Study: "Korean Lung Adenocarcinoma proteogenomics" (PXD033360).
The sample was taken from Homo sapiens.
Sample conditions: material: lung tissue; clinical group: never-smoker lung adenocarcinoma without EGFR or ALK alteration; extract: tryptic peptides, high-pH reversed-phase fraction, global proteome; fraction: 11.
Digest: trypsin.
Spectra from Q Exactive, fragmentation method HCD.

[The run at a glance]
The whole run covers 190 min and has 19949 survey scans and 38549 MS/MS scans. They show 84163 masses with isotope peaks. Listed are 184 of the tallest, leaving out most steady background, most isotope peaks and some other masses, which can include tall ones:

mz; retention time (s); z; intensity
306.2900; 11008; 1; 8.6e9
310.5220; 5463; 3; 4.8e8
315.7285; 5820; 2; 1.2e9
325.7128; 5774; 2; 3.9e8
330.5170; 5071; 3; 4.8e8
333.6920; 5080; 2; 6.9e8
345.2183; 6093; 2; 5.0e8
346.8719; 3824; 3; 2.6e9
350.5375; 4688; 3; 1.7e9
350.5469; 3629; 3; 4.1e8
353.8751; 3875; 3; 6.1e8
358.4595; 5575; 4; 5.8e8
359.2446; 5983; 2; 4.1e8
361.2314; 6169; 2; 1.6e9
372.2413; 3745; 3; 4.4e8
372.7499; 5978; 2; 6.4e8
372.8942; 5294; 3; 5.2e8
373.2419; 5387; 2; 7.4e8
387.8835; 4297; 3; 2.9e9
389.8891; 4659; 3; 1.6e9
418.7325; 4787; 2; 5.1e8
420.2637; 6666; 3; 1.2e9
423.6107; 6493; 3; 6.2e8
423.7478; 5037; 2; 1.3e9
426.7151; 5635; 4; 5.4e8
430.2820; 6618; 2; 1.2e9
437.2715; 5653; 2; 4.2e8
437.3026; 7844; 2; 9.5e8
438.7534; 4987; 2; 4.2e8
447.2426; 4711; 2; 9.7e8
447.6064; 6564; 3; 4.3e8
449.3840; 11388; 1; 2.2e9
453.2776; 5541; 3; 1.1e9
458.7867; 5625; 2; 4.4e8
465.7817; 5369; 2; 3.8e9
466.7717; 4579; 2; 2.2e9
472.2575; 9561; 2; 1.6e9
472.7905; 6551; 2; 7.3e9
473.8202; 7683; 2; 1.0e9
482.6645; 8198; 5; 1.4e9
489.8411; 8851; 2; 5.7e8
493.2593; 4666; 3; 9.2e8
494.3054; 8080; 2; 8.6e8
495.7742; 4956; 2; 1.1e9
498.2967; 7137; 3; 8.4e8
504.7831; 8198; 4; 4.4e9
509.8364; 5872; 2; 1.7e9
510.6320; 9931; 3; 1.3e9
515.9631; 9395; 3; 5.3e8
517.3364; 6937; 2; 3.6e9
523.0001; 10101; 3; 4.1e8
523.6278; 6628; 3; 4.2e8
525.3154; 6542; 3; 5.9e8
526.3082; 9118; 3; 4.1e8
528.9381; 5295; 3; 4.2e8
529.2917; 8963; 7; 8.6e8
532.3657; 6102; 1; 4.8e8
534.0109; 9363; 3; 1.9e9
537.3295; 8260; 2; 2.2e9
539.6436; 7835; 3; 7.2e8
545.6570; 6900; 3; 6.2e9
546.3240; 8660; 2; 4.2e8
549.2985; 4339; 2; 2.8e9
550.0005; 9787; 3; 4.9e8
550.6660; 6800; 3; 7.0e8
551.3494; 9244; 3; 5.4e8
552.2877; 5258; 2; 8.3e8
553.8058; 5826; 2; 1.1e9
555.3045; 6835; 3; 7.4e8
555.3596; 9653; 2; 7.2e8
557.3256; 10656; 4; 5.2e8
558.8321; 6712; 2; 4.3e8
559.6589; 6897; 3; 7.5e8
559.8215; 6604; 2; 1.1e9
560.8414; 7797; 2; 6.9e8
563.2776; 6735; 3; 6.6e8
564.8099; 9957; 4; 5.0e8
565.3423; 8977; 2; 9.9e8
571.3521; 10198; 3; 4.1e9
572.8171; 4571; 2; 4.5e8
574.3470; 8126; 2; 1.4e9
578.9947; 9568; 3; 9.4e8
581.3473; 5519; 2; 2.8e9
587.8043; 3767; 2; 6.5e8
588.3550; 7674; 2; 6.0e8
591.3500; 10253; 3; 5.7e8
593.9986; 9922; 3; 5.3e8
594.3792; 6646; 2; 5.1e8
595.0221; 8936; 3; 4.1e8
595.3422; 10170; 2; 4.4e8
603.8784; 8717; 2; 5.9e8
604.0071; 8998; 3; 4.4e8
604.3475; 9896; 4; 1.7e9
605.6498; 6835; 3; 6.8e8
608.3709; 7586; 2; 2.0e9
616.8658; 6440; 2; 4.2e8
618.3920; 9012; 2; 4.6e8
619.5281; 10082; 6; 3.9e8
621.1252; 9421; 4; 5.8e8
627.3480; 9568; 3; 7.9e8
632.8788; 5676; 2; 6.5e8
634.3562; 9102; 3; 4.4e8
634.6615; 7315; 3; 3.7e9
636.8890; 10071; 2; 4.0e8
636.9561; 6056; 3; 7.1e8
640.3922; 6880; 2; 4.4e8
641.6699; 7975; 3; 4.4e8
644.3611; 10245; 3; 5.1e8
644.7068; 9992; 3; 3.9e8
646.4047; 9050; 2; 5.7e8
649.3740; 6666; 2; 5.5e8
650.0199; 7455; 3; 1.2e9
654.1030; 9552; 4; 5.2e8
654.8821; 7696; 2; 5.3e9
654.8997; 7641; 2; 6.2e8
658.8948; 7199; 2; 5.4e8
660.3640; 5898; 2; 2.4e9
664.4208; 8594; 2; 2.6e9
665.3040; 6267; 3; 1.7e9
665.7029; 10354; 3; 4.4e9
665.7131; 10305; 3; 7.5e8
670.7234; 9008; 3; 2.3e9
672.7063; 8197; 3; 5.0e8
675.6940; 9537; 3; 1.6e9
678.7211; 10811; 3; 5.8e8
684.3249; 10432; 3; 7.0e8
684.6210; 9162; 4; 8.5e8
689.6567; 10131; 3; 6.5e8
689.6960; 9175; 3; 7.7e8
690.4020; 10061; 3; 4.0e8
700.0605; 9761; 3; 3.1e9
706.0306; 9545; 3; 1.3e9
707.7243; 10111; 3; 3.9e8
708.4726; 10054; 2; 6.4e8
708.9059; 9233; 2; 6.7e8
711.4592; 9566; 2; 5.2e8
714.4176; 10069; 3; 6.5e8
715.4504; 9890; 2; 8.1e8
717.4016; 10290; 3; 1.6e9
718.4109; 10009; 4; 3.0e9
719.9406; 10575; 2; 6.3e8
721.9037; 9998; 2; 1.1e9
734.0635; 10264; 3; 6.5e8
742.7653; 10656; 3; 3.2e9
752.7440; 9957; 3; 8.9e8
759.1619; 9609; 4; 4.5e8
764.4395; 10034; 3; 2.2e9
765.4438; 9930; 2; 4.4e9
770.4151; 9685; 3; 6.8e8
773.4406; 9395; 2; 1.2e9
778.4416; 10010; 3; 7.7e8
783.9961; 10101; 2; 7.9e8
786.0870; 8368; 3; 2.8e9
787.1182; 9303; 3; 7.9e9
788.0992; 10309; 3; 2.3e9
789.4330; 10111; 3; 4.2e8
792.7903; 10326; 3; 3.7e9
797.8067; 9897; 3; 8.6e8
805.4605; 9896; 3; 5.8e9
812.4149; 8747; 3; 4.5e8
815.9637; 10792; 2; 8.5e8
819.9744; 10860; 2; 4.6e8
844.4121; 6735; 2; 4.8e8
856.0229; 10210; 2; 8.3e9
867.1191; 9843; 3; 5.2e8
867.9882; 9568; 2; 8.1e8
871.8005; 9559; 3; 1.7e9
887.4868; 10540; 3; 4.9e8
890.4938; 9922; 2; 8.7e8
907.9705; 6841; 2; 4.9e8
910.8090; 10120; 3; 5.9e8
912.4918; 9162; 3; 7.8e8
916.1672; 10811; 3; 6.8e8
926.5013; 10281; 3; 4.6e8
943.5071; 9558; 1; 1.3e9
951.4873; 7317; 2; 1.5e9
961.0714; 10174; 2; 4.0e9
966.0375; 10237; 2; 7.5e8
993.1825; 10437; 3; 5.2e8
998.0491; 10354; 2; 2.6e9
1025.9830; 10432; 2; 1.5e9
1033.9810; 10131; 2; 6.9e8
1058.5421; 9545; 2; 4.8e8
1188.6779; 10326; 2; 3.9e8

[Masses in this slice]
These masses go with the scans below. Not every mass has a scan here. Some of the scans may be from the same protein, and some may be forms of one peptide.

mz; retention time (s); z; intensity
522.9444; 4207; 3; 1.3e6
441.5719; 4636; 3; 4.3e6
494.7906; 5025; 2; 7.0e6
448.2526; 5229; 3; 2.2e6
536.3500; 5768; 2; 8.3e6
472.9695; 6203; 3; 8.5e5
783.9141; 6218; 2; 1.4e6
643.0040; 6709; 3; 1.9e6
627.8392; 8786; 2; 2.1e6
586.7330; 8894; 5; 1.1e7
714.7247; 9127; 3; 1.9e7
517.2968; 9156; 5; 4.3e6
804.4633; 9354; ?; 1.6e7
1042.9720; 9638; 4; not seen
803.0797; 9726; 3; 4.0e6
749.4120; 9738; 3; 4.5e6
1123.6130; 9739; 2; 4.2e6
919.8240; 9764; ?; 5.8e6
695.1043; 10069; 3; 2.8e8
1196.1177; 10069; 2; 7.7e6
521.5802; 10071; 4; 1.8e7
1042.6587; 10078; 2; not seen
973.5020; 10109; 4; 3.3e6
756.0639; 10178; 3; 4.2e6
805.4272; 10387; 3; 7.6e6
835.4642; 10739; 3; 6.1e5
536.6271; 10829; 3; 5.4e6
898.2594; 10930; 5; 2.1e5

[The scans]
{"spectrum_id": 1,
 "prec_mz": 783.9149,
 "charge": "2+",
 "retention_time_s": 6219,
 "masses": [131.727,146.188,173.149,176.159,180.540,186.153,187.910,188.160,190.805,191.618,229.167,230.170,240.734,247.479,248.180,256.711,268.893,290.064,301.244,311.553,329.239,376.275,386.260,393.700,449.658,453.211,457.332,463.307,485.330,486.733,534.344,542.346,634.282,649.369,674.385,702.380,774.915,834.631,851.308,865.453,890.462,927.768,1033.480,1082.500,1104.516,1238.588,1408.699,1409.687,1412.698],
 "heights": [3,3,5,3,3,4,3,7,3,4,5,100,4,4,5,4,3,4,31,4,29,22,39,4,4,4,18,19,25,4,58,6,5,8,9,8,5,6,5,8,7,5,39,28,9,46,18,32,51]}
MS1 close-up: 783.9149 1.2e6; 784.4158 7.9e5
Likeliest peptide: [+229.1629]-VGVGC[+57.0215]SEDASK[+229.1629]
Assignment confidence: 99%
Could also be: -
From: Exonuclease 3'-5' domain-containing protein 2 (EXD2, Q9NVH0)
Assignments: 230.170 = intact tag | 301.244 = a_1 | 329.239 = b_1 | 376.275 = y_1 | 386.260 = b_2 | 457.332 = a_3 | 463.307 = y_2 | 485.330 = b_3 | 534.344 = y_3 | 542.346 = b_4 | 649.369 = y_4 | 674.385 = a_5 | 702.380 = b_5 | 774.915 = precursor-H2O 2+ | 865.453 = y_6 | 1033.480 = b_8 | 1082.500 = y_8 | 1104.516 = b_9 | 1238.588 = y_10

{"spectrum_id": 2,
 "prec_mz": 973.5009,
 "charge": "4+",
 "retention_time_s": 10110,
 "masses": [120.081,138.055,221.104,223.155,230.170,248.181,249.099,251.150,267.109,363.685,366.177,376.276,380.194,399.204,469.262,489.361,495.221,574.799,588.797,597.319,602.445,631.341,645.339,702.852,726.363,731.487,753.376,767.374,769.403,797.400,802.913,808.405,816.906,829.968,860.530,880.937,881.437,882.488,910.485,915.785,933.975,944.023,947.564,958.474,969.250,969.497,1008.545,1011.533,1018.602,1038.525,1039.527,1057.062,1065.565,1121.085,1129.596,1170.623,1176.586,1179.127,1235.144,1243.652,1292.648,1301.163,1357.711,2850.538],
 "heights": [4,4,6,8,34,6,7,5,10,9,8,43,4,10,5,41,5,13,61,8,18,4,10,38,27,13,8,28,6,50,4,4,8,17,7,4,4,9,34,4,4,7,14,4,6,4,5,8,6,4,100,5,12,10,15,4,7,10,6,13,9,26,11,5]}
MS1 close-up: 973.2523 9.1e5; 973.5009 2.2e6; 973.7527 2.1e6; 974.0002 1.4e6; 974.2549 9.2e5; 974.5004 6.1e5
Likeliest peptide: [+229.1629]-EQQEAIEHIDEVQ[-17.0265]NEIDRLNEQASEEILK[+229.1629]
Assignment confidence: 50%
Could also be: something else [50%]
From: Protein SET (SET, Q01105), if the peptide is right
Assignments: 223.155 = int(HI-CO) | 230.170 = intact tag | 249.099 = int(EH-H2O) | 251.150 = int(HI) | 267.109 = int(EH) | 366.177 = int(HID) | 376.276 = y_1 | 380.194 = int(IEH) | 469.262 = b_2-H2O | 489.361 = y_2 | 495.221 = int(EHID) | 588.797 = b_8-H2O 2+ | 597.319 = b_3-H2O | 602.445 = y_3 | 645.339 = b_9-H2O 2+ | 702.852 = b_10-H2O 2+ | 726.363 = b_4-H2O | 731.487 = y_4 | 767.374 = b_11-H2O 2+ | 797.400 = b_5-H2O | 816.906 = b_12-H2O 2+ | 829.968 = y_12 2+ | 860.530 = y_5 | 881.437 = b_13 2+ | 910.485 = b_6-H2O | 915.785 = b_21 3+ | 944.023 = y_14 2+ | 947.564 = y_6 | 958.474 = b_22 3+ | 969.250 = precursor-NH3 4+ | 969.497 = precursor-NH3 4+ isotope | 1008.545 = y_15 2+ | 1018.602 = y_7 | 1039.527 = b_7-H2O | 1057.062 = y_16-NH3 2+ | 1065.565 = y_16 2+ | 1121.085 = y_17 2+ | 1170.623 = y_18 2+ | 1176.586 = b_8-H2O | 1235.144 = y_19 2+ | 1292.648 = y_20 2+

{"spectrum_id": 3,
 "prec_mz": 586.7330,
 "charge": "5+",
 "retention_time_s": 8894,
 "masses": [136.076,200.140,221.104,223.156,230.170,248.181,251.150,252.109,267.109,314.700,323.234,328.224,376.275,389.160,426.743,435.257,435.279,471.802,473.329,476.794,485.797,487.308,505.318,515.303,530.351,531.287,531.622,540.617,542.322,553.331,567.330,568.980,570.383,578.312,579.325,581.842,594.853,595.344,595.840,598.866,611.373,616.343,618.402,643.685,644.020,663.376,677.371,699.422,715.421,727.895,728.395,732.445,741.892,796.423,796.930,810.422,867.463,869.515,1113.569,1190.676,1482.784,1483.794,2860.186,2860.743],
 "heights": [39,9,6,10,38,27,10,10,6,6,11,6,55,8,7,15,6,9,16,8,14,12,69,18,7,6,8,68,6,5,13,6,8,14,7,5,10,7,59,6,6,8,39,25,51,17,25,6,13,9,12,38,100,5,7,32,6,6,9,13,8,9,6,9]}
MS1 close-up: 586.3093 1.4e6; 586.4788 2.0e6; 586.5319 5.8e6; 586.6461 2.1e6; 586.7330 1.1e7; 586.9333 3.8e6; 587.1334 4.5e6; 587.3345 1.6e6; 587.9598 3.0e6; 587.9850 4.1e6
Likeliest peptide: [+229.1629]-REILQTYGYEHILTLHNLEK[+229.1629] at M+1
Assignment confidence: 99%
Could also be: -
From: Vacuolar protein sorting-associated protein 33A (VPS33A, Q96AX1)
Assignments: 136.076 = imm. Y | 223.156 = int(HI-CO) | 230.170 = intact tag | 251.150 = int(HI) | 252.109 = int(HN) | 267.109 = int(EH) | 314.700 = b_3 2+ | 328.224 = int(ILT) | 376.275 = y_1 | 426.743 = y_5-NH3 2+ | 435.257 = y_5 2+ | 476.794 = b_6-H2O 2+ | 485.797 = b_6 2+ | 487.308 = y_2-H2O | 505.318 = y_2 | 540.617 = b_11 3+ | 542.322 = y_7 2+ | 567.330 = b_7 2+ | 578.312 = b_12 3+ | 595.840 = b_8 2+ | 598.866 = y_8 2+ | 611.373 = b_3-NH3 | 618.402 = y_3 | 677.371 = b_9 2+ | 715.421 = y_4-NH3 | 732.445 = y_4 | 741.892 = b_10 2+ | 810.422 = b_11 2+ | 1190.676 = b_8 | 1482.784 = b_10 | 1483.794 = b_10 isotope

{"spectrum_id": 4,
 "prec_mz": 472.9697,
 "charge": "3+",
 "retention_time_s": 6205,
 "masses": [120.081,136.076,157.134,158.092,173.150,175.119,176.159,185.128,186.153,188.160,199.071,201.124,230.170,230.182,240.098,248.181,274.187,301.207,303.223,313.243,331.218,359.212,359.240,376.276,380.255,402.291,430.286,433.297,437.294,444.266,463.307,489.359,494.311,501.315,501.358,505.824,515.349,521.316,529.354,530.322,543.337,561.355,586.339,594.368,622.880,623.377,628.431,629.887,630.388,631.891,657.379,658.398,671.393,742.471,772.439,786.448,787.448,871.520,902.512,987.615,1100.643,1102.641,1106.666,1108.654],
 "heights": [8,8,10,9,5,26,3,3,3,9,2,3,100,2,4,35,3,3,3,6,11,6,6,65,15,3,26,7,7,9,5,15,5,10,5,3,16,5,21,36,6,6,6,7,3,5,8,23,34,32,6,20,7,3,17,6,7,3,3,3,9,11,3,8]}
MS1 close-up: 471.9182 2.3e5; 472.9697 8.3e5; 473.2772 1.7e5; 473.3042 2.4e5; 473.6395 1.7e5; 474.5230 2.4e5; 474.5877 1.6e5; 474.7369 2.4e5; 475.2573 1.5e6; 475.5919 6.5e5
Likeliest peptide: [+229.1629]-TVVENIRK[+229.1629]
Assignment confidence: 98%
Could also be: -
From: Nuclear pore complex protein Nup107 (NUP107, P57740)
Assignments: 230.170 = intact tag | 303.223 = a_1 | 331.218 = b_1 | 376.276 = y_1 | 380.255 = y_4 2+ | 402.291 = a_2 | 430.286 = b_2 | 494.311 = y_6 2+ | 501.358 = a_3 | 515.349 = y_2-NH3 | 521.316 = b_7 2+ | 529.354 = b_3 | 628.431 = y_3-NH3 | 658.398 = b_4 | 742.471 = y_4-NH3 | 772.439 = b_5 | 871.520 = y_5-NH3 | 987.615 = y_6

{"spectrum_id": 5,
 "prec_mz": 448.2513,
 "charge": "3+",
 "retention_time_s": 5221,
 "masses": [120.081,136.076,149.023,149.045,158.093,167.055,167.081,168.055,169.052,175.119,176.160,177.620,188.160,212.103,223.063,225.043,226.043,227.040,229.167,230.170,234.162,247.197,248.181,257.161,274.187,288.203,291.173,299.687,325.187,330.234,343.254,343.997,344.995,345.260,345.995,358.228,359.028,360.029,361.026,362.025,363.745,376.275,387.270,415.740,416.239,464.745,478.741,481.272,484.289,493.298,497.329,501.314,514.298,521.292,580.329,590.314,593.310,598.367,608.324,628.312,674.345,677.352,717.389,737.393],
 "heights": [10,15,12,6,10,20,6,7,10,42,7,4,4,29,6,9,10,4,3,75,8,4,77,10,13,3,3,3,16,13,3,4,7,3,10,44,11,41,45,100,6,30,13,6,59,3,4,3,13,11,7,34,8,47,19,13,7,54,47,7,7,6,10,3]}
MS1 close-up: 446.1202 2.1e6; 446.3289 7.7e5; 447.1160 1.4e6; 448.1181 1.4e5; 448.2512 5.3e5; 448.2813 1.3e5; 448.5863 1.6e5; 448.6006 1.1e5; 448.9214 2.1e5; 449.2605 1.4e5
Likeliest peptide: [+229.1629]-QYSHPNIVR
Assignment confidence: 99%
Could also be: -
From: Tyrosine-protein kinase Fes/Fps (FES, P07332)
Assignments: 136.076 = imm. Y | 158.093 = y_1-NH3 | 175.119 = y_1 | 230.170 = intact tag | 257.161 = y_2-NH3 | 274.187 = y_2 | 291.173 = y_5-NH3 2+ | 299.687 = y_5 2+ | 325.187 = int(PNI) | 330.234 = a_1 | 358.228 = b_1 | 387.270 = y_3 | 478.741 = b_6 2+ | 484.289 = y_4-NH3 | 493.298 = a_2 | 501.314 = y_4 | 521.292 = b_2 | 580.329 = a_3 | 590.314 = b_3-H2O | 598.367 = y_5 | 608.324 = b_3

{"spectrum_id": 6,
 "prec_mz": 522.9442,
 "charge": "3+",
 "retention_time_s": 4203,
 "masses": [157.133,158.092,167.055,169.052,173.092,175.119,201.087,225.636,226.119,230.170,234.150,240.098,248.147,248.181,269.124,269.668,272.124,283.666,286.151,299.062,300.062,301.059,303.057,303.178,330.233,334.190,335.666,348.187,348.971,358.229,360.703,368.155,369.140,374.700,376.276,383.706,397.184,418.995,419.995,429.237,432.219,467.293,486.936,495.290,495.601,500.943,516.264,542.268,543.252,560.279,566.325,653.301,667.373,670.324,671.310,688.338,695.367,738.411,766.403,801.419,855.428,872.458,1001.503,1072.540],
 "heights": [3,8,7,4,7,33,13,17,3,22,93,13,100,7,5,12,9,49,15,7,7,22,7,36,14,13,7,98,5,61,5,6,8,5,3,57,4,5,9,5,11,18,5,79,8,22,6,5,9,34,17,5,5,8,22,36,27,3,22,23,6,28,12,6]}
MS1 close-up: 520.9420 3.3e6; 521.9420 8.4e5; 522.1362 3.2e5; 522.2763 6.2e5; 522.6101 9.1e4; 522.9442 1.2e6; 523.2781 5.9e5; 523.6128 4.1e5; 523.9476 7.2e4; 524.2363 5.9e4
Likeliest peptide: [+229.1629]-QHAEALQQEQR
Assignment confidence: 99%
Could also be: -
From: TRAF3-interacting protein 1 (TRAF3IP1, Q8TDR0)
Assignments: 158.092 = y_1-NH3 | 173.092 = int(AE-CO) | 175.119 = y_1 | 201.087 = int(AE) | 230.170 = intact tag | 248.147 = b_2 2+ | 272.124 = int(AEA) | 283.666 = b_3 2+ | 286.151 = y_2-NH3 | 303.178 = y_2 | 330.233 = a_1 | 335.666 = y_5-H2O 2+ | 348.187 = b_4 2+ | 358.229 = b_1 | 374.700 = b_5-H2O 2+ | 383.706 = b_5 2+ | 432.219 = y_3 | 467.293 = a_2 | 495.290 = b_2 | 542.268 = y_4-H2O | 543.252 = y_4-NH3 | 560.279 = y_4 | 566.325 = b_3 | 667.373 = a_4 | 670.324 = y_5-H2O | 671.310 = y_5-NH3 | 688.338 = y_5 | 695.367 = b_4 | 738.411 = a_5 | 766.403 = b_5 | 801.419 = y_6 | 855.428 = y_7-NH3 | 872.458 = y_7 | 1001.503 = y_8 | 1072.540 = y_9

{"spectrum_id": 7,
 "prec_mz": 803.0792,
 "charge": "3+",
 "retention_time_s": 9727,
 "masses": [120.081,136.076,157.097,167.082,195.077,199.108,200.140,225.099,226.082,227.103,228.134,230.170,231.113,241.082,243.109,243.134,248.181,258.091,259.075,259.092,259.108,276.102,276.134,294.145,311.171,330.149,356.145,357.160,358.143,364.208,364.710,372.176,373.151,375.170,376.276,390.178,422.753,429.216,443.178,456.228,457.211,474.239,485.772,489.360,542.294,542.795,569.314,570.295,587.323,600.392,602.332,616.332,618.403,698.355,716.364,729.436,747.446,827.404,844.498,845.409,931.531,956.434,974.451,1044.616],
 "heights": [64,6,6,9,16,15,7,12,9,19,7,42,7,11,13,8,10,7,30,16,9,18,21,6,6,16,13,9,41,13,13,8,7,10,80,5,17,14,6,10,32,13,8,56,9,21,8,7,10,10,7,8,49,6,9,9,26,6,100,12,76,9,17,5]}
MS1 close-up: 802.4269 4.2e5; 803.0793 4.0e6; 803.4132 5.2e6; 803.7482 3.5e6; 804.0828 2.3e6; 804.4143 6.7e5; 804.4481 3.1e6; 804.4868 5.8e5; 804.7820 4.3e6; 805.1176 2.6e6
Likeliest peptide: QM[+15.9949]VVLEEEFQNISPEELK[+229.1629]
Assignment confidence: 99%
Could also be: -
From: Glia maturation factor gamma (GMFG, O60234)
Assignments: 120.081 = imm. F | 199.108 = int(PE-CO) | 200.140 = int(NI-CO) | 227.103 = int(PE) | 228.134 = int(NI) | 230.170 = intact tag | 241.082 = int(EE-H2O) | 243.109 = int(QN) | 243.134 = int(LE) | 258.091 = b_2-H2O | 259.075 = b_2-NH3 | 259.092 = int(EE) | 276.102 = b_2 | 276.134 = int(FQ) | 311.171 = b_3-CH4SO | 356.145 = int(PEE) | 357.160 = b_3-H2O | 358.143 = b_3-NH3 | 372.176 = int(LEE) | 375.170 = b_3 | 376.276 = y_1 | 390.178 = int(FQN) | 422.753 = y_5 2+ | 443.178 = int(SPEE) | 456.228 = b_4-H2O | 457.211 = b_4-NH3 | 474.239 = b_4 | 489.360 = y_2 | 569.314 = b_5-H2O | 570.295 = b_5-NH3 | 587.323 = b_5 | 600.392 = y_3-H2O | 618.403 = y_3 | 698.355 = b_6-H2O | 716.364 = b_6 | 729.436 = y_4-H2O | 747.446 = y_4 | 827.404 = b_7-H2O | 844.498 = y_5 | 845.409 = b_7 | 931.531 = y_6 | 956.434 = b_8-H2O | 974.451 = b_8 | 1044.616 = y_7

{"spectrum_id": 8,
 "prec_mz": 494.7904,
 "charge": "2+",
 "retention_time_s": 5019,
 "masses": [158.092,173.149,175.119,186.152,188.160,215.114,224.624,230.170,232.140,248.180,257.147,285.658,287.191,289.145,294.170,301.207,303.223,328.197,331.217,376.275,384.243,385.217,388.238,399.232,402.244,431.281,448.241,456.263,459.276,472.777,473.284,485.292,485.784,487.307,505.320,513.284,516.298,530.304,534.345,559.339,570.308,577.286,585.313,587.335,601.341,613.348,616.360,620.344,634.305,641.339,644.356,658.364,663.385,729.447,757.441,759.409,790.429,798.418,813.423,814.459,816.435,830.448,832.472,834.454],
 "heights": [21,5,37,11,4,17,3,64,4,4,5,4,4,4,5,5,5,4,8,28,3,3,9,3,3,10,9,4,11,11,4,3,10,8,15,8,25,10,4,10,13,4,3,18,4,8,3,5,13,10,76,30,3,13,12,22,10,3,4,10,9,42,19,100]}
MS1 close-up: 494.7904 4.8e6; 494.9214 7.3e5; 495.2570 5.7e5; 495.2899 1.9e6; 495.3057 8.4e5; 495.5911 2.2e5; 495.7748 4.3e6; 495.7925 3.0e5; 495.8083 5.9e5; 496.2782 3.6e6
Likeliest peptide: [+229.1629]-TGAGAGLGR
Assignment confidence: 99%
Could also be: -
From: Peroxisomal multifunctional enzyme type 2 (HSD17B4, P51659)
Assignments: 158.092 = y_1-NH3 | 175.119 = y_1 | 215.114 = y_2-NH3 | 230.170 = intact tag | 232.140 = y_2 | 303.223 = a_1 | 328.197 = y_3-NH3 | 331.217 = b_1 | 385.217 = y_4-NH3 | 388.238 = b_2 | 402.244 = y_4 | 431.281 = a_3 | 459.276 = b_3 | 473.284 = y_5 | 485.784 = precursor-H2O 2+ | 516.298 = b_4 | 530.304 = y_6 | 559.339 = a_5 | 587.335 = b_5 | 601.341 = y_7 | 616.360 = a_6 | 641.339 = y_8-NH3 | 644.356 = b_6 | 658.364 = y_8 | 729.447 = a_7 | 757.441 = b_7 | 814.459 = b_8

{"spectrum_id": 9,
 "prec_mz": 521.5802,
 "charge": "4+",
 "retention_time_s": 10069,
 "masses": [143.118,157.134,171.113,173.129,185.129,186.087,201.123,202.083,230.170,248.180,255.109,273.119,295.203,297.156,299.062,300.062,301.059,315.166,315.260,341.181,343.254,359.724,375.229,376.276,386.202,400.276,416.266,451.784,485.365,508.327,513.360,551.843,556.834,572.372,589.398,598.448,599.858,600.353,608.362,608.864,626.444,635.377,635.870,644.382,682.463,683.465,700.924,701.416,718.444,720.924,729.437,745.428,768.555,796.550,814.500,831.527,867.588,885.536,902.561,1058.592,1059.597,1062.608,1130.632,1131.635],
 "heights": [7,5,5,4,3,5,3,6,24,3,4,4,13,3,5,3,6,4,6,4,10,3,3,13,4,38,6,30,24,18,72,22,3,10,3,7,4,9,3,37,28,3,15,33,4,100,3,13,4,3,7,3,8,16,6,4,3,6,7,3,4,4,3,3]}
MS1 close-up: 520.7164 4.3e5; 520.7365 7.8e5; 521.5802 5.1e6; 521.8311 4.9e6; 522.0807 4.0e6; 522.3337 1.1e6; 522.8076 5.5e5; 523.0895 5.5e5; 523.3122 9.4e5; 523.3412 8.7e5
Likeliest peptide: [+229.1629]-LGLLGLANSLAIEGRK[+229.1629]
Assignment confidence: 99%
Could also be: -
From: Peroxisomal multifunctional enzyme type 2 (HSD17B4, P51659)
Assignments: 143.118 = int(GL-CO) | 157.134 = int(LA-CO) | 171.113 = int(GL) | 173.129 = int(SL-CO) | 185.129 = int(LA) | 186.087 = int(AN) | 201.123 = int(SL) | 202.083 = int(NS) | 230.170 = intact tag | 255.109 = int(ANS-H2O) | 273.119 = int(ANS) | 295.203 = y_3 2+ | 297.156 = int(NSL-H2O) | 315.166 = int(NSL) | 315.260 = a_1 | 343.254 = b_1 | 359.724 = y_4 2+ | 376.276 = y_1 | 386.202 = int(LANS) | 400.276 = b_2 | 416.266 = y_5 2+ | 451.784 = y_6 2+ | 485.365 = a_3 | 508.327 = y_7 2+ | 513.360 = b_3 | 551.843 = y_8 2+ | 572.372 = y_3-NH3 | 589.398 = y_3 | 598.448 = a_4 | 599.858 = y_9-H2O 2+ | 600.353 = y_9-NH3 2+ | 608.864 = y_9 2+ | 626.444 = b_4 | 635.377 = y_10-H2O 2+ | 635.870 = y_10-NH3 2+ | 644.382 = y_10 2+ | 683.465 = b_5 | 700.924 = y_11 2+ | 701.416 = y_4-NH3 | 718.444 = y_4 | 720.924 = y_12-NH3 2+ | 729.437 = y_12 2+ | 768.555 = a_6 | 796.550 = b_6 | 814.500 = y_5-NH3 | 831.527 = y_5 | 867.588 = b_7 | 885.536 = y_6-NH3 | 902.561 = y_6

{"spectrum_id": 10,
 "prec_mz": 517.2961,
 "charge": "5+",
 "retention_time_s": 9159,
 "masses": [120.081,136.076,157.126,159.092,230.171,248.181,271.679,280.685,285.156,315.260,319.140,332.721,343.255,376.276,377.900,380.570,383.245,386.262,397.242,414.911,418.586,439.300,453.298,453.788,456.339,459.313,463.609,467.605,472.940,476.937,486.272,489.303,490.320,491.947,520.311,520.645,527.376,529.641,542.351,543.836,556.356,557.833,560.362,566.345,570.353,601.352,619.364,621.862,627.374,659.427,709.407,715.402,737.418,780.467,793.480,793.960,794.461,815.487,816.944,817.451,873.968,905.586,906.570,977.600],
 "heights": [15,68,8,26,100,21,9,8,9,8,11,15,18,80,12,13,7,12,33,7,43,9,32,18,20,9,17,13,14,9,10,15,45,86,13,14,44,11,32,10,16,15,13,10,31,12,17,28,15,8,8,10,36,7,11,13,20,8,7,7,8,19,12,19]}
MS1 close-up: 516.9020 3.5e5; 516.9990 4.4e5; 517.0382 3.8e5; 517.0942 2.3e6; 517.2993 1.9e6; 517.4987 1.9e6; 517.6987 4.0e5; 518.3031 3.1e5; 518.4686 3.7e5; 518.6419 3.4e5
Likeliest peptide: [+229.1629]-IIAHELAHQWFGNLVTM[+15.9949]K[+229.1629]
Assignment confidence: 90%
Could also be: -
From: Leucyl-cystinyl aminopeptidase (LNPEP, Q9UIQ6)
Assignments: 120.081 = imm. F | 159.092 = imm. W | 230.171 = intact tag | 285.156 = int(GNL) | 315.260 = a_1 | 319.140 = int(FGN) | 332.721 = b_4 2+ | 343.255 = b_1 | 376.276 = y_1 | 397.242 = b_5 2+ | 414.911 = b_9 3+ | 453.788 = b_6 2+ | 456.339 = b_2 | 459.313 = y_2-CH4SO | 476.937 = b_10 3+ | 489.303 = b_7 2+ | 527.376 = b_3 | 557.833 = b_8 2+ | 560.362 = y_3-CH4SO | 621.862 = b_9 2+ | 659.427 = y_4-CH4SO | 793.480 = b_5 | 816.944 = b_12 2+ | 817.451 = b_12 2+ isotope | 873.968 = b_13 2+ | 906.570 = b_6 | 977.600 = b_7

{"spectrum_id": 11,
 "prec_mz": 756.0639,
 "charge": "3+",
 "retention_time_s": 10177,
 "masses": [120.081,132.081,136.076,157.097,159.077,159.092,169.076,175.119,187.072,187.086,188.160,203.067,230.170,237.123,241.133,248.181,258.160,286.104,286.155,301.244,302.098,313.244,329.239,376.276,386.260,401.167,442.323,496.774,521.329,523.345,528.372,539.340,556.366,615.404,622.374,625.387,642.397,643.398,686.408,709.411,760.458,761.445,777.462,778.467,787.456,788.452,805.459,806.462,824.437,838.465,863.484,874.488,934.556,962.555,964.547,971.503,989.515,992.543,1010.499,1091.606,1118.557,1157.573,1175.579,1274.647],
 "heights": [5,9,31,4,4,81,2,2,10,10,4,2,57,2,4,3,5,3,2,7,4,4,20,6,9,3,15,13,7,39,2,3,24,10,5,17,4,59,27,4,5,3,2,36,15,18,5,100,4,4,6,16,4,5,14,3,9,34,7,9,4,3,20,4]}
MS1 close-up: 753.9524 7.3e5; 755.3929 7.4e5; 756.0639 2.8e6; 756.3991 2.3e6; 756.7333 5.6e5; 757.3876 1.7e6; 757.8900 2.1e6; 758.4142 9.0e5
Likeliest peptide: [+229.1629]-VLNSYWVGEDSTYK[+229.1629]F
Assignment confidence: 99%
Could also be: -
From: Large ribosomal subunit protein eL15 (RPL15, P61313)
Assignments: 120.081 = imm. F | 136.076 = imm. Y | 157.097 = int(VG) | 159.077 = int(GE-CO) | 159.092 = imm. W | 187.072 = int(GE) | 203.067 = int(DS) | 230.170 = intact tag | 258.160 = int(WV-CO) | 286.155 = int(WV) | 301.244 = a_1 | 302.098 = int(GED) | 329.239 = b_1 | 401.167 = int(VGED) | 442.323 = b_2 | 521.329 = int(YK[+229.1629]) | 523.345 = y_2 | 528.372 = a_3 | 539.340 = b_3-NH3 | 556.366 = b_3 | 615.404 = a_4 | 622.374 = int(TYK[+229.1629]) | 625.387 = b_4-H2O | 643.398 = b_4 | 686.408 = y_3 | 709.411 = int(STYK[+229.1629]) | 778.467 = a_5 | 787.456 = y_4 | 788.452 = b_5-H2O | 806.462 = b_5 | 874.488 = y_5 | 964.547 = a_6 | 971.503 = y_6-H2O | 989.515 = y_6 | 992.543 = b_6 | 1091.606 = b_7 | 1118.557 = y_7 | 1157.573 = y_8-H2O | 1175.579 = y_8 | 1274.647 = y_9

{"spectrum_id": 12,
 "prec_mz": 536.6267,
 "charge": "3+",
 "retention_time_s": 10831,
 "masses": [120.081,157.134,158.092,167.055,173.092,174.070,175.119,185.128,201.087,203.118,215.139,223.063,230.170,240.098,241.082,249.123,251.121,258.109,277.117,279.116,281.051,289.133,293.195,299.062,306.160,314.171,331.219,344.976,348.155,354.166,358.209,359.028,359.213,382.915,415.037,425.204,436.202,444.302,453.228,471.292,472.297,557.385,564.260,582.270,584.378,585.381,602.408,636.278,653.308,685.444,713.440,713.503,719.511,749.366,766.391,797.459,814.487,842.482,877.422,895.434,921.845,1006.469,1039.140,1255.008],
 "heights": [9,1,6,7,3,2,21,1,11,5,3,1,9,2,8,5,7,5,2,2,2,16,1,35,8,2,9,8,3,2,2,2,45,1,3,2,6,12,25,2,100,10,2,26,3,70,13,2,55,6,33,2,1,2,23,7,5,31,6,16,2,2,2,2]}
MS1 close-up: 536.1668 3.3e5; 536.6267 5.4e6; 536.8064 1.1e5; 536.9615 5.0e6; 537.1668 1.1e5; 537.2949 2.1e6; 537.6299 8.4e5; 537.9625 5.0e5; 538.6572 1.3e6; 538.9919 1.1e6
Likeliest peptide: [+229.1629]-ELLQELAEFMR
Assignment confidence: 99%
Could also be: -
From: Rho GTPase-activating protein 4 (ARHGAP4, P98171)
Assignments: 120.081 = imm. F | 157.134 = int(LA-CO) | 158.092 = y_1-NH3 | 173.092 = int(AE-CO) | 175.119 = y_1 | 185.128 = int(LA) | 201.087 = int(AE) | 230.170 = intact tag | 240.098 = int(QE-H2O) | 249.123 = int(EF-CO) | 251.121 = int(FM-CO) | 258.109 = int(QE) | 277.117 = int(EF) | 279.116 = int(FM) | 289.133 = y_2-NH3 | 306.160 = y_2 | 314.171 = int(ELA) | 331.219 = a_1 | 348.155 = int(AEF) | 359.213 = b_1 | 436.202 = y_3-NH3 | 444.302 = a_2 | 453.228 = y_3 | 472.297 = b_2 | 557.385 = a_3 | 564.260 = y_4-H2O | 582.270 = y_4 | 585.381 = b_3 | 636.278 = y_5-NH3 | 653.308 = y_5 | 685.444 = a_4 | 713.440 = b_4 | 749.366 = y_6-NH3 | 766.391 = y_6 | 814.487 = a_5 | 842.482 = b_5 | 877.422 = y_7-H2O | 895.434 = y_7 | 1006.469 = y_8-NH3

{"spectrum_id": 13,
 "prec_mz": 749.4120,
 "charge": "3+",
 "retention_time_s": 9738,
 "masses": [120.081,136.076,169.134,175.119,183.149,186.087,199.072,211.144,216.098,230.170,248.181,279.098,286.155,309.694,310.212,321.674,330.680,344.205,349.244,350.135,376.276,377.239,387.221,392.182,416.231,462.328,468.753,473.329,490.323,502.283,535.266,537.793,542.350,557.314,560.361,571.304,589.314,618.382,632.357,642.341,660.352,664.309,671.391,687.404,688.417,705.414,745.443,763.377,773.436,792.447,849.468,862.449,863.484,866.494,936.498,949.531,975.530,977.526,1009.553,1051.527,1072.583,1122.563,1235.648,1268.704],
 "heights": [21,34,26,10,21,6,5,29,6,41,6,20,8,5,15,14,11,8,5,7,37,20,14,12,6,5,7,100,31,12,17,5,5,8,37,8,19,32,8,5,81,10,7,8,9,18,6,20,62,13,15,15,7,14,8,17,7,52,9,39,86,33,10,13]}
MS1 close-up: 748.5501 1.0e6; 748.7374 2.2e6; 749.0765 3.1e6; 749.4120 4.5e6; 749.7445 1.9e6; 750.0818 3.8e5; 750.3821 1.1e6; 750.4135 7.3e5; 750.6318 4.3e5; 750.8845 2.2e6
Likeliest peptide: [+229.1629]-FIQSSGQPVPLVVESC[+57.0215]IR at M+1
Assignment confidence: 99%
Could also be: -
From: Rho GTPase-activating protein 4 (ARHGAP4, P98171)
Assignments: 120.081 = imm. F | 175.119 = y_1 | 230.170 = intact tag | 310.212 = int(VPL) | 349.244 = a_1 | 377.239 = b_1 | 462.328 = a_2 | 490.323 = b_2 | 535.266 = y_4 | 618.382 = b_3 | 664.309 = y_5 | 687.404 = b_4-H2O | 705.414 = b_4 | 763.377 = y_6 | 792.447 = b_5 | 849.468 = b_6 | 862.449 = y_7 | 949.531 = a_7 | 975.530 = y_8 | 977.526 = b_7 | 1072.583 = y_9 | 1268.704 = y_11

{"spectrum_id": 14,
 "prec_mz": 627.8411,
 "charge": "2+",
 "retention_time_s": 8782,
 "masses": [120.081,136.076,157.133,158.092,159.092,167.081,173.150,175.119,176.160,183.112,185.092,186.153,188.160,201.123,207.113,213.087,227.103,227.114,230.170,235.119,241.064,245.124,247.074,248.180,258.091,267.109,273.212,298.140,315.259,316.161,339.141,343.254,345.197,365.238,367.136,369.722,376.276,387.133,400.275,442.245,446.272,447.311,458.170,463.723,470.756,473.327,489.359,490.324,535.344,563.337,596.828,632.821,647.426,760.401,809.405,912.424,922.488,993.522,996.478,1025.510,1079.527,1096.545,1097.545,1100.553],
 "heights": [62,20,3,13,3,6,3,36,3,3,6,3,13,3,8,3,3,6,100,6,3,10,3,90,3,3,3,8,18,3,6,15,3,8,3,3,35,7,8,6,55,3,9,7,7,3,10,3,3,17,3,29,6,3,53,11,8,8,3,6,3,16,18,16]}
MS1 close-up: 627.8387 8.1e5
Likeliest peptide: [+229.1629]-LGYMDLASR
Assignment confidence: 99%
Could also be: -
From: Leucyl-cystinyl aminopeptidase (LNPEP, Q9UIQ6)
Assignments: 136.076 = imm. Y | 158.092 = y_1-NH3 | 175.119 = y_1 | 230.170 = intact tag | 245.124 = y_2-NH3 | 315.259 = a_1 | 316.161 = y_3-NH3 | 343.254 = b_1 | 400.275 = b_2 | 446.272 = y_4 | 535.344 = a_3 | 563.337 = b_3 | 809.405 = b_5 | 912.424 = y_8 | 922.488 = b_6 | 993.522 = b_7

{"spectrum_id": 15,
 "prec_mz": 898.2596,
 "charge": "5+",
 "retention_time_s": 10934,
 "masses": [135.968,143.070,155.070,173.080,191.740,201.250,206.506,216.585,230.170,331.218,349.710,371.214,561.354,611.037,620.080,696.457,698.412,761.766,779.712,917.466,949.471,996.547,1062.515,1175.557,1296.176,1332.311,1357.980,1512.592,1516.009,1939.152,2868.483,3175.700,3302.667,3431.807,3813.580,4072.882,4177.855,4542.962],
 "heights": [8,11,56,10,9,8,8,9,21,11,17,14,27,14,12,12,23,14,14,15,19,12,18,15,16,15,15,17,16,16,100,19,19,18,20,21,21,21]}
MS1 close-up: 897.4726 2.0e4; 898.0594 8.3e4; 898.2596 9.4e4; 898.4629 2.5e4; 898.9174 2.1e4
Likeliest peptide: none found

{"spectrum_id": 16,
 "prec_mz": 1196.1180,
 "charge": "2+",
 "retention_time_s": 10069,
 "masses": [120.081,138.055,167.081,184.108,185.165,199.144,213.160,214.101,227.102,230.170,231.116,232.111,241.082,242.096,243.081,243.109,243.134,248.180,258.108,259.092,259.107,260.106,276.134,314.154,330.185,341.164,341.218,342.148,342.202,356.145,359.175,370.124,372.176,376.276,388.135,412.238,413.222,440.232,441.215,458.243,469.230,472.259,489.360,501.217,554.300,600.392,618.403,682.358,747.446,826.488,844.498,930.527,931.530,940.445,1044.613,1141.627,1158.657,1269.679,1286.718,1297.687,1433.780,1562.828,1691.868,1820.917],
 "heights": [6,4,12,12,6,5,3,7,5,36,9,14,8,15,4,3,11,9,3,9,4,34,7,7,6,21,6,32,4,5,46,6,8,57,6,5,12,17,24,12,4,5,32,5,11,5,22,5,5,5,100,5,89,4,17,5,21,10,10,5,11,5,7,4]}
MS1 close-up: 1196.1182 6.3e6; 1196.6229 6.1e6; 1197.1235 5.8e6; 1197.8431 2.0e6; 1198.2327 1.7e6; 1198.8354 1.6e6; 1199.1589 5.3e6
Relative to scan 7, the neutral mass is about 15.99 Da lighter. The peaks in common include scan 7's y_1, y_2, y_3, y_4, y_5, y_6 and y_7. Shifted by that mass: that scan's b_2 to 260.106, b_3 to 359.175, b_4 to 458.243.
Likeliest peptide: QMVVLEEEFQNISPEELK[+229.1629]
Assignment confidence: 99%
Could also be: -
From: Glia maturation factor gamma (GMFG, O60234)
Assignments: 120.081 = imm. F | 185.165 = int(VL-CO) | 199.144 = int(VV) | 213.160 = int(VL) | 227.102 = int(PE) | 230.170 = intact tag | 231.116 = int(MV) | 232.111 = a_2 | 241.082 = int(EE-H2O) | 242.096 = b_2-H2O | 243.081 = b_2-NH3 | 243.109 = int(QN) | 243.134 = int(LE) | 259.092 = int(EE) | 260.106 = b_2 | 276.134 = int(FQ) | 330.185 = int(MVV) | 341.164 = b_3-H2O | 342.148 = b_3-NH3 | 342.202 = int(VLE) | 356.145 = int(PEE) | 359.175 = b_3 | 370.124 = int(EEE-H2O) | 372.176 = int(LEE) | 376.276 = y_1 | 388.135 = int(EEE) | 440.232 = b_4-H2O | 441.215 = b_4-NH3 | 458.243 = b_4 | 469.230 = int(PEEL) | 489.360 = y_2 | 501.217 = int(LEEE) | 554.300 = b_5-NH3 | 600.392 = y_3-H2O | 618.403 = y_3 | 682.358 = b_6-H2O | 747.446 = y_4 | 826.488 = y_5-H2O | 844.498 = y_5 | 931.530 = y_6 | 940.445 = b_8-H2O | 1044.613 = y_7 | 1141.627 = y_8-NH3 | 1158.657 = y_8 | 1269.679 = y_9-NH3 | 1286.718 = y_9 | 1433.780 = y_10 | 1562.828 = y_11 | 1691.868 = y_12 | 1820.917 = y_13

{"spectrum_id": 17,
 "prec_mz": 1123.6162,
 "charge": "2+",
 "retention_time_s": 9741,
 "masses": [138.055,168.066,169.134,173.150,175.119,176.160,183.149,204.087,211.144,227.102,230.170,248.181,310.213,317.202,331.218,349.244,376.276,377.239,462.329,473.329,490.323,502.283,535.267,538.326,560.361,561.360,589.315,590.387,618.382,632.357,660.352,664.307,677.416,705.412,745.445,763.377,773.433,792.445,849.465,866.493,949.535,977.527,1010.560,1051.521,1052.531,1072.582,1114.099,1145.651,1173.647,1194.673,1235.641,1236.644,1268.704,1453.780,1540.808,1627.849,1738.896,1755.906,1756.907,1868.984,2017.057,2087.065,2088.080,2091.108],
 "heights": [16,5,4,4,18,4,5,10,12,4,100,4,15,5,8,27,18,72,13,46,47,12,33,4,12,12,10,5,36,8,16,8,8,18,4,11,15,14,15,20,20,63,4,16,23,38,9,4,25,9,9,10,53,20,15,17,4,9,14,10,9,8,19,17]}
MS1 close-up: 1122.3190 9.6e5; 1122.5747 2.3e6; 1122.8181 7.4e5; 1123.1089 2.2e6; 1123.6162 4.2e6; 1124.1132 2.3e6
Likeliest peptide: [+229.1629]-FIQSSGQPVPLVVESC[+57.0215]IR at M+1
Assignment confidence: 99%
Could also be: -
From: Rho GTPase-activating protein 4 (ARHGAP4, P98171)
Assignments: 175.119 = y_1 | 183.149 = int(PL-CO) | 211.144 = int(PL) | 230.170 = intact tag | 310.213 = int(VPL) | 349.244 = a_1 | 377.239 = b_1 | 462.329 = a_2 | 490.323 = b_2 | 535.267 = y_4 | 538.326 = int(PLVVE) | 590.387 = a_3 | 618.382 = b_3 | 664.307 = y_5 | 677.416 = a_4 | 705.412 = b_4 | 763.377 = y_6 | 792.445 = b_5 | 849.465 = b_6 | 949.535 = a_7 | 977.527 = b_7 | 1072.582 = y_9 | 1114.099 = precursor-H2O 2+ | 1145.651 = a_9 | 1173.647 = b_9 | 1268.704 = y_11 | 1453.780 = y_13 | 1540.808 = y_14 | 1627.849 = y_15 | 1755.906 = y_16 | 1756.907 = y_16 isotope | 1868.984 = y_17

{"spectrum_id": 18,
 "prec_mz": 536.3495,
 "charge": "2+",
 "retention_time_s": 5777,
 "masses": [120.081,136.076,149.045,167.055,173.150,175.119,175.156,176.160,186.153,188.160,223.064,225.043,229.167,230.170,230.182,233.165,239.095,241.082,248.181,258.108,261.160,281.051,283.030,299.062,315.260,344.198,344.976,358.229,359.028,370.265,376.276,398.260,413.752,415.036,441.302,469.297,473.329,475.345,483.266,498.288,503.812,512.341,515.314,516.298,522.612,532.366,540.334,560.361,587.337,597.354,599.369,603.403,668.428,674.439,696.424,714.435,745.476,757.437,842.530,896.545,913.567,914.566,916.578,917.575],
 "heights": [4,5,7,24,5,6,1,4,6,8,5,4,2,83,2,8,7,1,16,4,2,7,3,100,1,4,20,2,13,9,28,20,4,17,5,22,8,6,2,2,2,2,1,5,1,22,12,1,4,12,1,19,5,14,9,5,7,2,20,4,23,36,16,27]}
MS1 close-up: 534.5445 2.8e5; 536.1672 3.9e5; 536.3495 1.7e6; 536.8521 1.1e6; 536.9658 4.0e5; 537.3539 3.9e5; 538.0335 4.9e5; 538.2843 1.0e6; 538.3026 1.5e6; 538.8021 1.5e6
Likeliest peptide: [+229.1629]-PAAAGVK[+229.1629]
Assignment confidence: 99%
Could also be: -
From: Histone H1.5 (H1-5, P16401)
Assignments: 230.170 = intact tag | 370.265 = a_2 | 376.276 = y_1 | 398.260 = b_2 | 441.302 = a_3 | 469.297 = b_3 | 475.345 = y_2 | 512.341 = a_4 | 532.366 = y_3 | 540.334 = b_4 | 597.354 = b_5 | 603.403 = y_4 | 668.428 = a_6 | 674.439 = y_5 | 696.424 = b_6 | 745.476 = y_6

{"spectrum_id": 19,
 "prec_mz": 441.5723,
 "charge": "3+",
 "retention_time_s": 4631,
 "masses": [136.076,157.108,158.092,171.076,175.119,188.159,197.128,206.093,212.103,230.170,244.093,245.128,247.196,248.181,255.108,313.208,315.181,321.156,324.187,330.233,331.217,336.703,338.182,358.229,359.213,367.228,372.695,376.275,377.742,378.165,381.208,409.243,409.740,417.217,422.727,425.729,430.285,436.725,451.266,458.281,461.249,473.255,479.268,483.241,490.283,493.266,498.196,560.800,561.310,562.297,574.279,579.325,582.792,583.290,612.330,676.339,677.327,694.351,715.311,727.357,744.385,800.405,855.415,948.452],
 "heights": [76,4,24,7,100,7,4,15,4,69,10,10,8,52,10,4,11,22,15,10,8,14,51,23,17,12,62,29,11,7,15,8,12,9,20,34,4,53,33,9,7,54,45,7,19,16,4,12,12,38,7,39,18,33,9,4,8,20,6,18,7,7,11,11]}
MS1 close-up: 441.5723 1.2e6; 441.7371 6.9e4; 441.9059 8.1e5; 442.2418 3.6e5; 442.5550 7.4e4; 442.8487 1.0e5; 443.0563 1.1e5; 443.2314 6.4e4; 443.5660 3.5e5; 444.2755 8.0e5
Likeliest peptide: [+229.1629]-QDRDQIYR
Assignment confidence: 99%
Could also be: -
From: Transformer-2 protein homolog beta (TRA2B, P62995)
Assignments: 136.076 = imm. Y | 157.108 = y_1-H2O | 158.092 = y_1-NH3 | 175.119 = y_1 | 230.170 = intact tag | 244.093 = int(DQ) | 315.181 = b_3 2+ | 321.156 = y_2-NH3 | 330.233 = a_1 | 338.182 = y_2 | 358.229 = b_1 | 372.695 = b_4 2+ | 417.217 = y_6-NH3 2+ | 425.729 = y_6 2+ | 436.725 = b_5 2+ | 451.266 = y_3 | 473.255 = b_2 | 483.241 = y_7 2+ | 493.266 = b_6 2+ | 561.310 = y_4-H2O | 562.297 = y_4-NH3 | 579.325 = y_4 | 612.330 = b_3-NH3 | 676.339 = y_5-H2O | 677.327 = y_5-NH3 | 694.351 = y_5 | 727.357 = b_4-NH3 | 744.385 = b_4 | 855.415 = b_5-NH3 | 948.452 = y_7-NH3

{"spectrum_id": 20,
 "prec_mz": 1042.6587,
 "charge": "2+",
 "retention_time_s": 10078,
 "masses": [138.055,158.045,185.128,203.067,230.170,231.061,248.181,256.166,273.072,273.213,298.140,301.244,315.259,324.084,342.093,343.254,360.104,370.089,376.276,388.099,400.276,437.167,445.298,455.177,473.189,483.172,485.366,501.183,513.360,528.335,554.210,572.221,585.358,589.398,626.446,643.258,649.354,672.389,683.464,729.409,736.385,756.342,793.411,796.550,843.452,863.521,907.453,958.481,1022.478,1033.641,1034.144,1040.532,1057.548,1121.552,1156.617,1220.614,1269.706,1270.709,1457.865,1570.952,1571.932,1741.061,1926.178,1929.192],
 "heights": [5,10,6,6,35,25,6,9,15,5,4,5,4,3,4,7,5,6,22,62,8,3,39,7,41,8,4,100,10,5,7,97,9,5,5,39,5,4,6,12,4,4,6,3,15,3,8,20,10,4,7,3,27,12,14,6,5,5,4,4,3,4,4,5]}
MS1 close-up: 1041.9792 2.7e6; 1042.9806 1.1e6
Likeliest peptide: [+229.1629]-LGLLGLANSLAIEGRK[+229.1629] at M+1
Assignment confidence: 80%
Could also be: something else [20%]
From: Peroxisomal multifunctional enzyme type 2 (HSD17B4, P51659), if the peptide is right
Assignments: 230.170 = intact tag | 315.259 = a_1 | 343.254 = b_1 | 376.276 = y_1 | 400.276 = b_2 | 485.366 = a_3 | 513.360 = b_3 | 589.398 = y_3 | 626.446 = b_4 | 683.464 = b_5 | 796.550 = b_6 | 1033.641 = precursor-NH3 2+ | 1034.144 = precursor-NH3 2+ isotope | 1457.865 = y_12 | 1570.952 = y_13 | 1741.061 = y_15

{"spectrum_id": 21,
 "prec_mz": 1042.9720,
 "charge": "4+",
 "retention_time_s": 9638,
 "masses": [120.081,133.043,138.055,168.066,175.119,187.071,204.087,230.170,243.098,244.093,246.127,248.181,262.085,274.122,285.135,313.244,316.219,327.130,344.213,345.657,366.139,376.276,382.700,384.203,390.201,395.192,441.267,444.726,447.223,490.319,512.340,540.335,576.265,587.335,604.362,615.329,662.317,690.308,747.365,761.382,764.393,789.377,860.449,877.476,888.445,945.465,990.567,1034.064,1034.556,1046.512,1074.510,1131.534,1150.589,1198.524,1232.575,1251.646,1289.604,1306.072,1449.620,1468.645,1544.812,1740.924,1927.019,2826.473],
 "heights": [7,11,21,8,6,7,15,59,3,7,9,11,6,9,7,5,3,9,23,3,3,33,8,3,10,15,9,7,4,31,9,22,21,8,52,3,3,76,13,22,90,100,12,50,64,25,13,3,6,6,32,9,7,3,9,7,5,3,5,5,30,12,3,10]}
Likeliest peptide: [+229.1629]-C[+57.0215]GENVVGEGTGC[+57.0215]TAM[+15.9949]DQVFHVDC[+57.0215]FTC[+57.0215]IIC[+57.0215]NNK[+229.1629] at M+2
Assignment confidence: 95%
Could also be: -
From: Lipoma-preferred partner (LPP, Q93052)
Assignments: 120.081 = imm. F | 133.043 = imm. C(cam) | 187.071 = int(GE) | 230.170 = intact tag | 244.093 = int(EN) | 246.127 = int(C[+57.0215]I-CO) | 262.085 = int(C[+57.0215]T) | 274.122 = int(C[+57.0215]I) | 285.135 = int(FH) | 376.276 = y_1 | 382.700 = y_4 2+ | 384.203 = int(VFH) | 390.201 = b_1 | 447.223 = b_2 | 490.319 = y_2 | 576.265 = b_3 | 587.335 = y_3-NH3 | 604.362 = y_3 | 662.317 = a_4 | 690.308 = b_4 | 747.365 = y_4-NH3 | 761.382 = a_5 | 764.393 = y_4 | 789.377 = b_5 | 860.449 = y_5-NH3 | 877.476 = y_5 | 888.445 = b_6 | 945.465 = b_7 | 990.567 = y_6 | 1046.512 = a_8 | 1074.510 = b_8 | 1131.534 = b_9 | 1150.589 = y_7 | 1232.575 = b_10 | 1251.646 = y_8 | 1289.604 = b_11 | 1449.620 = b_12

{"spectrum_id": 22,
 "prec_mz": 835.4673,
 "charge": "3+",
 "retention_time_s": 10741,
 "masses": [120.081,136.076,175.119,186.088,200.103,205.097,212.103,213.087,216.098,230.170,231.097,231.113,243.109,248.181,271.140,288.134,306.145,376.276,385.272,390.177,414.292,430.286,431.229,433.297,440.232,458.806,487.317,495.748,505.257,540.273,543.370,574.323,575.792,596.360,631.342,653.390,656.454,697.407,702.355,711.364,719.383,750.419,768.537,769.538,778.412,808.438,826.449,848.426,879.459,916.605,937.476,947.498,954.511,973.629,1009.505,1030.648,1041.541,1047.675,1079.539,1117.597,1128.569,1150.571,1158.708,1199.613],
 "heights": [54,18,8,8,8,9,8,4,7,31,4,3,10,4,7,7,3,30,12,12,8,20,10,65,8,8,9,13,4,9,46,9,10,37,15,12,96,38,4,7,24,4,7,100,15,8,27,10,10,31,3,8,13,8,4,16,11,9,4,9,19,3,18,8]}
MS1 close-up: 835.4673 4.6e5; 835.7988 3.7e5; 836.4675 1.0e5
Likeliest peptide: [+229.1629]-SLLLLFGGQFASSQETYGK[+229.1629]
Assignment confidence: 99%
Could also be: -
From: tRNA (guanine(10)-N(2))-methyltransferase TRMT11 (TRMT11, Q7Z4G4)
Assignments: 120.081 = imm. F | 136.076 = imm. Y | 186.088 = int(GQ) | 205.097 = int(FG) | 213.087 = int(ET-H2O) | 216.098 = int(SQ) | 230.170 = intact tag | 231.097 = int(ET) | 243.109 = int(GGQ) | 288.134 = int(FAS-H2O) | 306.145 = int(FAS) | 376.276 = y_1 | 390.177 = int(FGGQ) | 430.286 = b_2 | 433.297 = y_2 | 543.370 = b_3 | 596.360 = y_3 | 656.454 = b_4 | 697.407 = y_4 | 769.538 = b_5 | 808.438 = y_5-H2O | 826.449 = y_5 | 916.605 = b_6 | 937.476 = y_6-NH3 | 954.511 = y_6 | 973.629 = b_7 | 1030.648 = b_8 | 1041.541 = y_7 | 1128.569 = y_8 | 1158.708 = b_9 | 1199.613 = y_9

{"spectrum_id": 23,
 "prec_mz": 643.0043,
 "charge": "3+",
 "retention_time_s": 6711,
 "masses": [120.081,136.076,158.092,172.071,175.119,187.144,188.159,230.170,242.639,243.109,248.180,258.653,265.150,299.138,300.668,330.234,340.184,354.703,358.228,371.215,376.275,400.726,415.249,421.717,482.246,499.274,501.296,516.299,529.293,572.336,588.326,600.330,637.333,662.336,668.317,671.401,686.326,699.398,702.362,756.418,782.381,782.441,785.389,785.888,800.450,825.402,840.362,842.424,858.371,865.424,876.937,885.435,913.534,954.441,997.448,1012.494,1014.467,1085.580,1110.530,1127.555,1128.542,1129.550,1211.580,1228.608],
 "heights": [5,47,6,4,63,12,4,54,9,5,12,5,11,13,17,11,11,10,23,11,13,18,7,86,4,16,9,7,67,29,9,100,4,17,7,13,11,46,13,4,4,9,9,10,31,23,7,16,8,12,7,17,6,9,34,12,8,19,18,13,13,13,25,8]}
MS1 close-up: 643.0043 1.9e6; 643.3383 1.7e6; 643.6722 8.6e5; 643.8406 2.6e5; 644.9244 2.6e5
Likeliest peptide: [+229.1629]-QGNAVTLGDYYQGRR
Assignment confidence: 99%
Could also be: -
From: Lipolysis-stimulated lipoprotein receptor (LSR, Q86X29)
Assignments: 136.076 = imm. Y | 158.092 = y_1-NH3 | 172.071 = int(GN) | 175.119 = y_1 | 230.170 = intact tag | 243.109 = int(GNA) | 258.653 = y_4 2+ | 330.234 = a_1 | 340.184 = y_5 2+ | 358.228 = b_1 | 371.215 = y_3-NH3 | 415.249 = b_2 | 421.717 = y_6 2+ | 499.274 = y_4-NH3 | 501.296 = a_3 | 516.299 = y_4 | 529.293 = b_3 | 572.336 = a_4 | 600.330 = b_4 | 637.333 = precursor-NH3 3+ | 662.336 = y_5-NH3 | 671.401 = a_5 | 699.398 = b_5 | 782.441 = b_6-H2O | 785.389 = y_14 2+ | 785.888 = y_14 2+ isotope | 800.450 = b_6 | 825.402 = y_6-NH3 | 842.424 = y_6 | 876.937 = b_14 2+ | 913.534 = b_7 | 997.448 = y_8-NH3 | 1014.467 = y_8 | 1085.580 = b_9 | 1110.530 = y_9-NH3 | 1127.555 = y_9 | 1211.580 = y_10-NH3 | 1228.608 = y_10

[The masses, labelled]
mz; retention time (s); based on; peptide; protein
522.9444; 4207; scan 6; [+229.1629]-QHAEALQQEQR; TRAF3IP1
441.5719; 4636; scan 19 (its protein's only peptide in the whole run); [+229.1629]-QDRDQIYR; TRA2B (rests on one peptide)
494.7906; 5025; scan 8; [+229.1629]-TGAGAGLGR; HSD17B4
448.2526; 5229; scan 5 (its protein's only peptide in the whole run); [+229.1629]-QYSHPNIVR; FES (rests on one peptide)
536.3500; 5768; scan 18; [+229.1629]-PAAAGVK[+229.1629]; H1-5
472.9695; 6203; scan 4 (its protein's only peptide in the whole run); [+229.1629]-TVVENIRK[+229.1629]; NUP107 (rests on one peptide)
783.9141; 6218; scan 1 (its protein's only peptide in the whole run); [+229.1629]-VGVGC[+57.0215]SEDASK[+229.1629]; EXD2 (rests on one peptide)
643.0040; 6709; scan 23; [+229.1629]-QGNAVTLGDYYQGRR; LSR
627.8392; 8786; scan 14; [+229.1629]-LGYMDLASR; LNPEP
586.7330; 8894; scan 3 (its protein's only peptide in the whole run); [+229.1629]-REILQTYGYEHILTLHNLEK[+229.1629] at M+1; VPS33A (rests on one peptide)
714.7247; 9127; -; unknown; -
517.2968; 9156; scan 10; [+229.1629]-IIAHELAHQWFGNLVTM[+15.9949]K[+229.1629]; LNPEP
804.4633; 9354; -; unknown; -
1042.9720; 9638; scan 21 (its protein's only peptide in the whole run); [+229.1629]-C[+57.0215]GENVVGEGTGC[+57.0215]TAM[+15.9949]DQVFHVDC[+57.0215]FTC[+57.0215]IIC[+57.0215]NNK[+229.1629] at M+2; LPP (rests on one peptide)
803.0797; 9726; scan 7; QM[+15.9949]VVLEEEFQNISPEELK[+229.1629]; GMFG
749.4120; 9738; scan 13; [+229.1629]-FIQSSGQPVPLVVESC[+57.0215]IR at M+1; ARHGAP4
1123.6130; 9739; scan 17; [+229.1629]-FIQSSGQPVPLVVESC[+57.0215]IR at M+1; ARHGAP4
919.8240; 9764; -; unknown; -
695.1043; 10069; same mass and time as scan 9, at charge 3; [+229.1629]-LGLLGLANSLAIEGRK[+229.1629]; HSD17B4
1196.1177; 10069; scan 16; QMVVLEEEFQNISPEELK[+229.1629]; GMFG
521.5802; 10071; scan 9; [+229.1629]-LGLLGLANSLAIEGRK[+229.1629]; HSD17B4
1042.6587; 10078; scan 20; [+229.1629]-LGLLGLANSLAIEGRK[+229.1629] at M+1 (uncertain); HSD17B4, if the peptide is right
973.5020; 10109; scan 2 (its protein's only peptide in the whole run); [+229.1629]-EQQEAIEHIDEVQ[-17.0265]NEIDRLNEQASEEILK[+229.1629] (uncertain); SET, if the peptide is right (rests on one peptide)
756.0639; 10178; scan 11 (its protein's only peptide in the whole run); [+229.1629]-VLNSYWVGEDSTYK[+229.1629]F; RPL15 (rests on one peptide)
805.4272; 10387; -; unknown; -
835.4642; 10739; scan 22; [+229.1629]-SLLLLFGGQFASSQETYGK[+229.1629]; TRMT11
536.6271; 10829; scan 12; [+229.1629]-ELLQELAEFMR; ARHGAP4
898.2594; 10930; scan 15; unknown; -

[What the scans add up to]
- Scans 8 and 9: 2 peptides of Peroxisomal multifunctional enzyme type 2 (HSD17B4, P51659). These scans cover residues 15-23 and 169-184 of its 736 residues. Scan 20 may belong here too.
- Scans 10 and 14: 2 peptides of Leucyl-cystinyl aminopeptidase (LNPEP, Q9UIQ6). These scans cover residues 461-478 and 782-790 of its 1025 residues.
- Scans 12, 13 and 17: 2 peptides of Rho GTPase-activating protein 4 (ARHGAP4, P98171). These scans cover residues 44-54 and 512-529 of its 946 residues.